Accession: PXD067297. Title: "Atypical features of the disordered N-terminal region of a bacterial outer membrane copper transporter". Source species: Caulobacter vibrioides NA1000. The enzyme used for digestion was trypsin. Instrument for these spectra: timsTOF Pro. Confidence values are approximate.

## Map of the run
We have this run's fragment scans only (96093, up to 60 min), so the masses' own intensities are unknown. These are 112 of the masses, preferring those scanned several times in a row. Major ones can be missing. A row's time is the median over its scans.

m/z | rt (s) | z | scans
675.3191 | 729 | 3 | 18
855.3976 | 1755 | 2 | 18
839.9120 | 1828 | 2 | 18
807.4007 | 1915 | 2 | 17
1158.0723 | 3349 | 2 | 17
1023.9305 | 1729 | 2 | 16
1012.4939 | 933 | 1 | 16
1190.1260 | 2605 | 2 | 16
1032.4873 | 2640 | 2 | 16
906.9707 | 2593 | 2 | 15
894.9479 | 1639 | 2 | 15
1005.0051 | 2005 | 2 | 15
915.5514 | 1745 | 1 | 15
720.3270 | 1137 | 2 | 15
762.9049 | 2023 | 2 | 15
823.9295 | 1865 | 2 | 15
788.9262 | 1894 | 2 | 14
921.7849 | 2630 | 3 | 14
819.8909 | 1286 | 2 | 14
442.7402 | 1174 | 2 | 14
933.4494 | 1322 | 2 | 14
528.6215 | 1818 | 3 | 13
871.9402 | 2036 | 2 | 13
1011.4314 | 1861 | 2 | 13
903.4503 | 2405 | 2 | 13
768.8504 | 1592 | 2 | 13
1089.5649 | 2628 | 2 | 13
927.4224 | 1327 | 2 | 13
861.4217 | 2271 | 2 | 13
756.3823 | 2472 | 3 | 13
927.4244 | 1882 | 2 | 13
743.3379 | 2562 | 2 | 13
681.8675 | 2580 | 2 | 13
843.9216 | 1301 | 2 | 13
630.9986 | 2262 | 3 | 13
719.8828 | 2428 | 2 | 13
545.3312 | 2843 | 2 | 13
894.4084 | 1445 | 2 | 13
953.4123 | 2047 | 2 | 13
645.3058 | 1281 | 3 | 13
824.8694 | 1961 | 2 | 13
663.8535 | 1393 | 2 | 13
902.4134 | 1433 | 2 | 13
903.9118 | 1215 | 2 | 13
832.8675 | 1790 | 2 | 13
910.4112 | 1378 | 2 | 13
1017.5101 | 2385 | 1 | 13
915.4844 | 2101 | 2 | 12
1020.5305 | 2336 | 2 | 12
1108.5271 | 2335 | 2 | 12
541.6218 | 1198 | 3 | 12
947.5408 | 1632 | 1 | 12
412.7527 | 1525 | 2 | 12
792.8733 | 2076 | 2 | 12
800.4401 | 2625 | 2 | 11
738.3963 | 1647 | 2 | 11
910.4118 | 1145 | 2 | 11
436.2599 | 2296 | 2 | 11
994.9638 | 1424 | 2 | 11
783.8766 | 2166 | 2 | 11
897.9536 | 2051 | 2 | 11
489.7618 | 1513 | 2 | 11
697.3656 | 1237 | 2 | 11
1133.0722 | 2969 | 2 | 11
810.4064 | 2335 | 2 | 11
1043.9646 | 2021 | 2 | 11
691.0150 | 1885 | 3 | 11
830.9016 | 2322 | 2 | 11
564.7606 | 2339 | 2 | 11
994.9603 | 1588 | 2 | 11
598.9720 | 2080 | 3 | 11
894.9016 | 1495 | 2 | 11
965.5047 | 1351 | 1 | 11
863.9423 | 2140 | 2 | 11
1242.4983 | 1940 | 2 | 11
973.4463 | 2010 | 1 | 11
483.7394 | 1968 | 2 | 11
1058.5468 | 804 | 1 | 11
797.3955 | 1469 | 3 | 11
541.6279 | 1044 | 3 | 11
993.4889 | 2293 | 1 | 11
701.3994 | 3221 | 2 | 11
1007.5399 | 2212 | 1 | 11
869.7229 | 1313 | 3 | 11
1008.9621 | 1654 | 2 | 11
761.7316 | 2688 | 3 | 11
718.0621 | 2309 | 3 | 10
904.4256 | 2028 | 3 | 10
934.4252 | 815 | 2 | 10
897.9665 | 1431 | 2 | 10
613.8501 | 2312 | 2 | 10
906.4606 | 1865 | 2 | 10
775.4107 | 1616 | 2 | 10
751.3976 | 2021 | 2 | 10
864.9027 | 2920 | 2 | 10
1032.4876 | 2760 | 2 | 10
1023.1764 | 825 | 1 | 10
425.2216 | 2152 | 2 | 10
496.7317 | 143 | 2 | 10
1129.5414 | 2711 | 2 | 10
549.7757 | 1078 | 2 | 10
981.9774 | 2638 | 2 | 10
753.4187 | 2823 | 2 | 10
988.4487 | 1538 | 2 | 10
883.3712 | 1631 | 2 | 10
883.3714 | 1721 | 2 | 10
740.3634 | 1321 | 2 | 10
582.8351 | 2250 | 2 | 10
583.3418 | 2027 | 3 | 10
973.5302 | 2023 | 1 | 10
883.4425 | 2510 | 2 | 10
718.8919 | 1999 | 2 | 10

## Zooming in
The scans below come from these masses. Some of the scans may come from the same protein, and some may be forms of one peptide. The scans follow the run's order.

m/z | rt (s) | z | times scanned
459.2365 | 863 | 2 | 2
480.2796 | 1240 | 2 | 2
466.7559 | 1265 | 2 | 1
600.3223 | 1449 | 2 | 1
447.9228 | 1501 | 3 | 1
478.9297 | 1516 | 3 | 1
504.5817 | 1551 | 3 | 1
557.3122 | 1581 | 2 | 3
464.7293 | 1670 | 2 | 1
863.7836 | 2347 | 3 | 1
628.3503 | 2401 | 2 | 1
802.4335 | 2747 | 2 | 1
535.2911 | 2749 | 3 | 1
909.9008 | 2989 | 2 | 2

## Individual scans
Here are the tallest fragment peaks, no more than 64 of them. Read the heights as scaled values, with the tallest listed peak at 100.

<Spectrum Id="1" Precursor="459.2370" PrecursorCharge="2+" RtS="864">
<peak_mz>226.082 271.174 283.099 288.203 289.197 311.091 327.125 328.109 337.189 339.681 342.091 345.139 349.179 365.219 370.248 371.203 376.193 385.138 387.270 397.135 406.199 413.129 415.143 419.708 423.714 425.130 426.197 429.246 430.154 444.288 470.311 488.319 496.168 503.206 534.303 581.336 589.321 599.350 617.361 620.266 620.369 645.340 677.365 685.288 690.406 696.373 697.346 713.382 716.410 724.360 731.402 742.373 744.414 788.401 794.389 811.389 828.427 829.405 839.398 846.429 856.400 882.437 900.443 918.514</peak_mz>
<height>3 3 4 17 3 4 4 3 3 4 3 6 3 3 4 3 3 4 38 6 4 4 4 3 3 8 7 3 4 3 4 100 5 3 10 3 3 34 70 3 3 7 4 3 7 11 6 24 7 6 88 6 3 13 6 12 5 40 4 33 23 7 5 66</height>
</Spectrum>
Proposed peptide: ADNETVIR (99%)
From: Non-specific DNA-binding protein Dps/iron-binding ferritin-like antioxidant protein/ferroxidase (CCNA_02966, A0A0H3CBW7)
Peaks accounted for: 271.174 (y2-NH3) | 283.099 (b3-H2O) | 288.203 (y2) | 345.139 (NET internal) | 370.248 (y3-NH3) | 387.270 (y3) | 413.129 (b4-NH3) | 423.714 (y7^2) | 430.154 (b4) | 470.311 (y4-H2O) | 488.319 (y4) | 599.350 (y5-H2O) | 617.361 (y5) | 713.382 (y6-H2O) | 731.402 (y6) | 828.427 (y7-H2O) | 829.405 (y7-NH3) | 846.429 (y7)

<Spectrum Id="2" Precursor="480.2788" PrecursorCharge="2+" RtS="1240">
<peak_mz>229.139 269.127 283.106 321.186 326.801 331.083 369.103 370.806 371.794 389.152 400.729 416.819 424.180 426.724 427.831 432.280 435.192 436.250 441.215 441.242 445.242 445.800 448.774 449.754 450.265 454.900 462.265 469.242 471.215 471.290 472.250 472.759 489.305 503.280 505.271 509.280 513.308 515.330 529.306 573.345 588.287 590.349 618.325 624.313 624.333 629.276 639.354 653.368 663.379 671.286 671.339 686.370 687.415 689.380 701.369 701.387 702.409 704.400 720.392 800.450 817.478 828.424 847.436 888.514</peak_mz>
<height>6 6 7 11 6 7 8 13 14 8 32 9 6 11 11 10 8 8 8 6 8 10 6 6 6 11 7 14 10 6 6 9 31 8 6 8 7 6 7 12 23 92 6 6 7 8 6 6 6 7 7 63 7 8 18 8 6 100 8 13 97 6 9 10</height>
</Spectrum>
Proposed peptide: AALNTGLTAK (99%)
From: Non-specific DNA-binding protein Dps/iron-binding ferritin-like antioxidant protein/ferroxidase (CCNA_02966, A0A0H3CBW7)
Peaks accounted for: 400.729 (y8-NH3^2) | 432.280 (y4) | 436.250 (y9-NH3^2) | 471.290 (y5-H2O) | 489.305 (y5) | 590.349 (y6) | 624.333 (b7-NH3) | 704.400 (y7) | 800.450 (y8-NH3) | 817.478 (y8) | 888.514 (y9)

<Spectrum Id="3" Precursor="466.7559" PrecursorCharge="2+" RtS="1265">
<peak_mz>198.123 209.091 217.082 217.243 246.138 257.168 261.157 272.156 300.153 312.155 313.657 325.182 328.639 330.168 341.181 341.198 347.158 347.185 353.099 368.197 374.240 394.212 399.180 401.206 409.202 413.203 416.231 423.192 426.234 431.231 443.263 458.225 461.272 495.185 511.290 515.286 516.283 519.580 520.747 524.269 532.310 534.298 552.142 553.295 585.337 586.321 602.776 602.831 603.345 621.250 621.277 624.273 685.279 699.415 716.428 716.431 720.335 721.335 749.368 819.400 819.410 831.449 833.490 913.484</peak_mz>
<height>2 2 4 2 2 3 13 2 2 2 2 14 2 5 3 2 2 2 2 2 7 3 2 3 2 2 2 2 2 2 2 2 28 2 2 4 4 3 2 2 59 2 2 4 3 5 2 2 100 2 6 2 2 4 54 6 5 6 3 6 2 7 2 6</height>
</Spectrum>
Proposed peptide: TDIAASLNK (99%)
From: Non-specific DNA-binding protein Dps/iron-binding ferritin-like antioxidant protein/ferroxidase (CCNA_02966, A0A0H3CBW7)
Peaks accounted for: 217.082 (b2) | 261.157 (y2) | 300.153 (DIA internal) | 312.155 (b3-H2O) | 330.168 (b3) | 374.240 (y3) | 401.206 (b4) | 416.231 (y8^2) | 443.263 (y4-H2O) | 461.272 (y4) | 515.286 (y5-NH3) | 532.310 (y5) | 585.337 (y6-H2O) | 586.321 (y6-NH3) | 603.345 (y6) | 699.415 (y7-NH3) | 716.431 (y7) | 831.449 (y8)

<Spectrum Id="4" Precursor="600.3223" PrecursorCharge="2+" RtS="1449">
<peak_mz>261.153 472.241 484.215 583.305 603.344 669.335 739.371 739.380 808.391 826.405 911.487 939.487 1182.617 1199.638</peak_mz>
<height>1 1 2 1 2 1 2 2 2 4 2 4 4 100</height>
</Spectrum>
Relative to scan 3, this peptide measures about 267.13 Da heavier. Shared peaks include scan 3's y2 and y6. Shifted by that mass: scan 3's b2 to 484.215 (b4 here).
Proposed peptide: [Gln->pyro-Glu]-QRTDIAASLNK (90%)
From: Non-specific DNA-binding protein Dps/iron-binding ferritin-like antioxidant protein/ferroxidase (CCNA_02966, A0A0H3CBW7)
Peaks accounted for: 261.153 (y2) | 484.215 (b4) | 603.344 (y6) | 739.371 (b7) | 808.391 (b8-H2O) | 826.405 (b8) | 911.487 (a9) | 939.487 (b9) | 1199.638 (parent)

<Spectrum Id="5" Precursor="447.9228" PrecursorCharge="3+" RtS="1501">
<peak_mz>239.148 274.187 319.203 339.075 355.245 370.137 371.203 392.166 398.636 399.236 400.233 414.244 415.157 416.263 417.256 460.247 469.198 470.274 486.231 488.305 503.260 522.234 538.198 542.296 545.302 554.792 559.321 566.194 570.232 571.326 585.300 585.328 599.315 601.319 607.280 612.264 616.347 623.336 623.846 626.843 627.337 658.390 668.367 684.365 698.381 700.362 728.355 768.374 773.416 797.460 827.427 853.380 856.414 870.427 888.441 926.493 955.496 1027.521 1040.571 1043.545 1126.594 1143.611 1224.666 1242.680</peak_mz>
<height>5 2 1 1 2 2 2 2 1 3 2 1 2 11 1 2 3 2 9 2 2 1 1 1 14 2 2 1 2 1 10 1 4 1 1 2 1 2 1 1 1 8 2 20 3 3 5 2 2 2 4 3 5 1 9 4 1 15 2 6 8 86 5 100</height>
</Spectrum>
Proposed peptide: VVVRDDIEQIR (99%)
From: Molybdenum cofactor biosynthesis protein B (moaB, A0A0H3C3L0)
Peaks accounted for: 355.245 (VVR internal) | 371.203 (VRD internal) | 399.236 (b7^2) | 416.263 (y3) | 470.274 (VVRD internal) | 486.231 (VRDD internal) | 545.302 (y4) | 658.390 (y5) | 684.365 (b6) | 773.416 (y6) | 797.460 (b7) | 870.427 (y7-H2O) | 888.441 (y7) | 926.493 (b8) | 1027.521 (y8-NH3) | 1126.594 (y9-NH3) | 1143.611 (y9) | 1224.666 (y10-H2O) | 1242.680 (y10)

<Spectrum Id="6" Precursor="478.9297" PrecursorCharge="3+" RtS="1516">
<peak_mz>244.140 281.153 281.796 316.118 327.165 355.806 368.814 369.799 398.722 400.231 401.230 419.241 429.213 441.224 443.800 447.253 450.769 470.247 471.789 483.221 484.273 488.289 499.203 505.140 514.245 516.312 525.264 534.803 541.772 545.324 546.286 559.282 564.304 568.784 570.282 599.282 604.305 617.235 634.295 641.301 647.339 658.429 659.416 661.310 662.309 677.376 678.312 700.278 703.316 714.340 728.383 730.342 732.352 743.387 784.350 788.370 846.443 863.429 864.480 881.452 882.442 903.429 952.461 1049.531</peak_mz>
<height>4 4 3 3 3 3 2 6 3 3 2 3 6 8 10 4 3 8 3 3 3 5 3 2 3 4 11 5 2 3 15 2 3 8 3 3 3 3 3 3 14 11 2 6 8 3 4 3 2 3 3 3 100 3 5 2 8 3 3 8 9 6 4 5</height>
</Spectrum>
Proposed peptide: no reliable match

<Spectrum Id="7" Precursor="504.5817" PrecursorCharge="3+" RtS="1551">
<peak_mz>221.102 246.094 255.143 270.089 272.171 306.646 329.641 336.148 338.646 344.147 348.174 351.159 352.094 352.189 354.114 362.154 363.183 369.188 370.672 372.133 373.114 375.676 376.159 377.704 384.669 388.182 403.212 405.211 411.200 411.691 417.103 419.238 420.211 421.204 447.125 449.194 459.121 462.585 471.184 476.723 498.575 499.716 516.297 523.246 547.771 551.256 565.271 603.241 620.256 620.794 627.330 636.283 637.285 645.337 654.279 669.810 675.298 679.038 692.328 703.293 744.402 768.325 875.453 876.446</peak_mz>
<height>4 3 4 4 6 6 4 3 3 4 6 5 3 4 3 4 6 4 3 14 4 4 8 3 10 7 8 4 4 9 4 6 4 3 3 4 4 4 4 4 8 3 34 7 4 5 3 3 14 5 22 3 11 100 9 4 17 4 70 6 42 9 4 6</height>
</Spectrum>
Proposed peptide: HKPC[Carbamidomethyl]NMVELMPR (99%)
From: Molybdenum cofactor biosynthesis protein B (moaB, A0A0H3C3L0)
Peaks accounted for: 255.143 (y2-NH3) | 272.171 (y2) | 372.133 (PC[Carbamidomethyl]N internal) | 376.159 (b6-NH3^2) | 384.669 (b6^2) | 403.212 (y3) | 498.575 (parent-H2O^3) | 516.297 (y4) | 523.246 (b4) | 620.256 (b5-NH3) | 620.794 (b10^2) | 627.330 (y5-H2O) | 637.285 (b5) | 645.337 (y5) | 744.402 (y6) | 768.325 (b6) | 875.453 (y7)

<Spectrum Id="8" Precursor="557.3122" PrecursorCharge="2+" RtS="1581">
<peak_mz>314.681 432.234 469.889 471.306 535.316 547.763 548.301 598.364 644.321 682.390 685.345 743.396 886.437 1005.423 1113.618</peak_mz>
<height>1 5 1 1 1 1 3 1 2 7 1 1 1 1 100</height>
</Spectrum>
Proposed peptide: none found

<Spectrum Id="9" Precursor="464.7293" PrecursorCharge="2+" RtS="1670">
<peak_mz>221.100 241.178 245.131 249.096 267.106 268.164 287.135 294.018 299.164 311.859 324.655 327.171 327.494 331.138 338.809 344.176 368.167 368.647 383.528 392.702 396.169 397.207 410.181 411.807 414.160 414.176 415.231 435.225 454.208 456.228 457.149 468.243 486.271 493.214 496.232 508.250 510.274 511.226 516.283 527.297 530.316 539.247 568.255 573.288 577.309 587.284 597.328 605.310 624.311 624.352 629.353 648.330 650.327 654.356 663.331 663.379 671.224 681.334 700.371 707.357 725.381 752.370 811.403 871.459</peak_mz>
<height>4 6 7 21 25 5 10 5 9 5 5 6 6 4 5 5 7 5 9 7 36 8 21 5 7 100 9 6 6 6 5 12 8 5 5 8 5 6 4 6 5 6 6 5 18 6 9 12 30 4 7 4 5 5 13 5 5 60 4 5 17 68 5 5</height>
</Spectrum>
Proposed peptide: EHFPLGASA (99%)
From: Chorismate synthase (aroC, B8H3W7)
Peaks accounted for: 249.096 (b2-H2O) | 267.106 (b2) | 268.164 (PLG internal) | 287.135 (y4-H2O) | 396.169 (b3-H2O) | 414.176 (b3) | 415.231 (FPLG internal) | 493.214 (b4-H2O) | 511.226 (b4) | 624.311 (b5) | 663.331 (b6-H2O) | 681.334 (b6) | 752.370 (b7)

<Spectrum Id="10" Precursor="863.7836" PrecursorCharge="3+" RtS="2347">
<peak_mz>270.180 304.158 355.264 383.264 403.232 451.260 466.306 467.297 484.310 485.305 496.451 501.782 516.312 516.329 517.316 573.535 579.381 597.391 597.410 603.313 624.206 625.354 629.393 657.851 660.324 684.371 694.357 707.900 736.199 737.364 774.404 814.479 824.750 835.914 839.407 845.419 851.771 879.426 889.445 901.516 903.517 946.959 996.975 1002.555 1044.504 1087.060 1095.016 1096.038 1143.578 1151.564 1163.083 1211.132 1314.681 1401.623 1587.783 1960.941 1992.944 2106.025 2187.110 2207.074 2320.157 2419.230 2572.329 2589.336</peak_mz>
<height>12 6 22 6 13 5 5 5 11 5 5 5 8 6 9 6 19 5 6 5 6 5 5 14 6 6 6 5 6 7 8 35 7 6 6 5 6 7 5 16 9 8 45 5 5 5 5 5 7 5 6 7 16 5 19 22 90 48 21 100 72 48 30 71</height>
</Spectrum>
Proposed peptide: VAVLTITDTRDEASDTSGQILVER (98%)
From: Molybdenum cofactor biosynthesis protein B (moaB, A0A0H3C3L0)
Peaks accounted for: 270.180 (b3) | 304.158 (y2) | 383.264 (b4) | 403.232 (y3) | 451.260 (y8^2) | 466.306 (b5-H2O) | 484.310 (b5) | 501.782 (y9^2) | 516.312 (y4) | 579.381 (b6-H2O) | 597.391 (b6) | 629.393 (y5) | 657.851 (b12^2) | 814.479 (y7) | 835.914 (b16-H2O^2) | 879.426 (b17-H2O^2) | 901.516 (y8) | 996.975 (y18^2) | 1002.555 (y9) | 1044.504 (y19-H2O^2) | 1143.578 (b22^2) | 1151.564 (y21-H2O^2) | 1314.681 (b12) | 1587.783 (b15) | 1960.941 (b19) | 1992.944 (y18) | 2106.025 (y19) | 2187.110 (b21) | 2207.074 (y20) | 2320.157 (y21) | 2419.230 (y22) | 2589.336 (parent)

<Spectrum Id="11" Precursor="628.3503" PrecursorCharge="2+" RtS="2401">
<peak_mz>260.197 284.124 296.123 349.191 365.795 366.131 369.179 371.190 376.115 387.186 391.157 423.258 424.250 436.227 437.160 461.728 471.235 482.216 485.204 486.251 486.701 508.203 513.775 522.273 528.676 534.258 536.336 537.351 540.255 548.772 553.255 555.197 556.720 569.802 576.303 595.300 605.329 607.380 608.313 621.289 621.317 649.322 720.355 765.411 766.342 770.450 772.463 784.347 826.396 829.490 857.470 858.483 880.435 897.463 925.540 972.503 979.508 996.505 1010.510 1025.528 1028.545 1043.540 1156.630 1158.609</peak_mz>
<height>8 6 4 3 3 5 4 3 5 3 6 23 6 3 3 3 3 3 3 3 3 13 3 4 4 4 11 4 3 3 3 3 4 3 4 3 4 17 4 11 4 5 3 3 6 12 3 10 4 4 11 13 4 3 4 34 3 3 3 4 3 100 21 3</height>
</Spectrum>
Proposed peptide: VLADSYALYLK (99%)
From: Non-specific DNA-binding protein Dps/iron-binding ferritin-like antioxidant protein/ferroxidase (CCNA_02966, A0A0H3CBW7)
Peaks accounted for: 260.197 (y2) | 366.131 (DSY internal) | 387.186 (LADS internal) | 423.258 (y3) | 486.251 (b5) | 522.273 (y9^2) | 536.336 (y4) | 569.802 (y10-H2O^2) | 607.380 (y5) | 649.322 (b6) | 720.355 (b7) | 770.450 (y6) | 857.470 (y7) | 972.503 (y8) | 996.505 (b9) | 1025.528 (y9-H2O) | 1043.540 (y9) | 1156.630 (y10)

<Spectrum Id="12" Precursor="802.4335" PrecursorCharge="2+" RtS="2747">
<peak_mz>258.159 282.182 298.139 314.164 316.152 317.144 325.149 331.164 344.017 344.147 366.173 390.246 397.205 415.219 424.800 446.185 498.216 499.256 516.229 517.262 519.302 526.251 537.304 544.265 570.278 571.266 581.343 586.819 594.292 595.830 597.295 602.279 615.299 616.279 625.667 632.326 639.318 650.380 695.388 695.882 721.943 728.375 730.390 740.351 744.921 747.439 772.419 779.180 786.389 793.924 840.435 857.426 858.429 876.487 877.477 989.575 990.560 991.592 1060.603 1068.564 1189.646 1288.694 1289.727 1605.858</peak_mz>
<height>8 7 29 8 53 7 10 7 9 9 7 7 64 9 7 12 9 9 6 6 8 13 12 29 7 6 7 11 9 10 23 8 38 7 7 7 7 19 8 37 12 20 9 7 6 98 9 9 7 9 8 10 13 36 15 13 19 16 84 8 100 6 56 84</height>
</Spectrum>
Proposed peptide: DVTVEALEPLFDKK (99%)
From: Molybdenum cofactor biosynthesis protein B (moaB, A0A0H3C3L0)
Peaks accounted for: 298.139 (b3-H2O) | 316.152 (b3) | 397.205 (b4-H2O) | 415.219 (b4) | 519.302 (y4-H2O) | 526.251 (b5-H2O) | 537.304 (y4) | 544.265 (b5) | 586.819 (y10-NH3^2) | 597.295 (b6-H2O) | 615.299 (b6) | 650.380 (y5) | 695.388 (y12^2) | 728.375 (b7) | 744.921 (y13^2) | 747.439 (y6) | 793.924 (parent-NH3^2) | 857.426 (b8) | 876.487 (y7) | 989.575 (y8) | 1060.603 (y9) | 1189.646 (y10) | 1288.694 (y11)

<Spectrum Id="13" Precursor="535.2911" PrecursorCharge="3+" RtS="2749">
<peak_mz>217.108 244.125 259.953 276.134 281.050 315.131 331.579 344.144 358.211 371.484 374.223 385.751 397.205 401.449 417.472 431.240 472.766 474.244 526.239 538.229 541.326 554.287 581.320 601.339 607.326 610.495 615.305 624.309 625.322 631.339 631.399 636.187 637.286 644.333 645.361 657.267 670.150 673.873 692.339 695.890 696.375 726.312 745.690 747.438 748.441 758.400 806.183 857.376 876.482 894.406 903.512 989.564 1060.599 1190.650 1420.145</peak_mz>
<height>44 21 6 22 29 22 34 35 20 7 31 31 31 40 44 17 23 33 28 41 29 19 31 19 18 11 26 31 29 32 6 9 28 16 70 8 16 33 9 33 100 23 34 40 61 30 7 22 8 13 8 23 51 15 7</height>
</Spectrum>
Same neutral mass as scan 12, in a different charge state and at about the same time. The peaks in common include scan 12's y6, y7, y8 and y9.
Proposed peptide: DVTVEALEPLFDKK (90%)
From: Molybdenum cofactor biosynthesis protein B (moaB, A0A0H3C3L0)
Peaks accounted for: 374.223 (y6^2) | 397.205 (b4-H2O) | 747.438 (y6) | 876.482 (y7) | 989.564 (y8) | 1060.599 (y9)

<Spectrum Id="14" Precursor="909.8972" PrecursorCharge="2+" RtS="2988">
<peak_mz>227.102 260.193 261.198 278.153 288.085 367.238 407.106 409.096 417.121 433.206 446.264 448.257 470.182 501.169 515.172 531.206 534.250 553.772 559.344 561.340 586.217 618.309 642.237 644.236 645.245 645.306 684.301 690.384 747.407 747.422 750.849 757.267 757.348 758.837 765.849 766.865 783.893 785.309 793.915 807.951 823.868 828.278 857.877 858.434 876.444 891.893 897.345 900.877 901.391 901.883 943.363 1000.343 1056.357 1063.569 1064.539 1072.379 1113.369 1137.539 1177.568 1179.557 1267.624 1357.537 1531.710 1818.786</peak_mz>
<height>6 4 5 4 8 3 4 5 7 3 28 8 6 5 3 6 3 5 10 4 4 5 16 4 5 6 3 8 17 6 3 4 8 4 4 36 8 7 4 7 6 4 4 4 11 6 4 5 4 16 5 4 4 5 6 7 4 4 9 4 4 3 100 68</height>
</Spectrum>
Proposed peptide: DGDPEQDWEGMIGELK (99%)
From: Non-specific DNA-binding protein Dps/iron-binding ferritin-like antioxidant protein/ferroxidase (CCNA_02966, A0A0H3CBW7)
Peaks accounted for: 227.102 (PE internal) | 260.193 (y2) | 288.085 (b3) | 446.264 (y4) | 559.344 (y5) | 642.237 (b6) | 690.384 (y6) | 747.407 (y7) | 757.267 (b7) | 757.348 (y13-H2O^2) | 785.309 (PEQDWE internal) | 823.868 (y14^2) | 858.434 (y8-H2O) | 876.444 (y8) | 900.877 (parent-H2O^2) | 901.391 (parent-NH3^2) | 1072.379 (b9) | 1177.568 (y10) | 1531.710 (y13) | 1818.786 (parent)

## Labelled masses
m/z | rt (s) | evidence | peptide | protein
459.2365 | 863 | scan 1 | ADNETVIR | Non-specific DNA-binding protein Dps/iron-binding ferritin-like antioxidant protein/ferroxidase (A0A0H3CBW7)
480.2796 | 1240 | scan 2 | AALNTGLTAK | Non-specific DNA-binding protein Dps/iron-binding ferritin-like antioxidant protein/ferroxidase (A0A0H3CBW7)
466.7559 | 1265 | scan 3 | TDIAASLNK | Non-specific DNA-binding protein Dps/iron-binding ferritin-like antioxidant protein/ferroxidase (A0A0H3CBW7)
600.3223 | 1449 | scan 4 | [Gln->pyro-Glu]-QRTDIAASLNK | Non-specific DNA-binding protein Dps/iron-binding ferritin-like antioxidant protein/ferroxidase (A0A0H3CBW7)
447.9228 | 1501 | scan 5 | VVVRDDIEQIR | moaB
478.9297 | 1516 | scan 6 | unknown | -
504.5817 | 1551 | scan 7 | HKPC[Carbamidomethyl]NMVELMPR | moaB
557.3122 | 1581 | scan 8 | unknown | -
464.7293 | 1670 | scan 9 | EHFPLGASA | aroC
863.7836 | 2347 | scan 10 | VAVLTITDTRDEASDTSGQILVER | moaB
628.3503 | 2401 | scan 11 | VLADSYALYLK | Non-specific DNA-binding protein Dps/iron-binding ferritin-like antioxidant protein/ferroxidase (A0A0H3CBW7)
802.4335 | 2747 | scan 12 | DVTVEALEPLFDKK | moaB
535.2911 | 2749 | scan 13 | DVTVEALEPLFDKK | moaB
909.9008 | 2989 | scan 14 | DGDPEQDWEGMIGELK | Non-specific DNA-binding protein Dps/iron-binding ferritin-like antioxidant protein/ferroxidase (A0A0H3CBW7)

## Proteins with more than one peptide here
- Scans 1, 2, 3, 4, 11 and 14: 6 peptides of Non-specific DNA-binding protein Dps/iron-binding ferritin-like antioxidant protein/ferroxidase (CCNA_02966, A0A0H3CBW7). These scans cover residues 3-34 and 94-117 of its 159 residues.
- Scans 5, 7, 10, 12 and 13: 4 peptides of Molybdenum cofactor biosynthesis protein B (moaB, A0A0H3C3L0). These scans cover residues 22-45, 57-67, 94-107 and 168-179 of its 183 residues.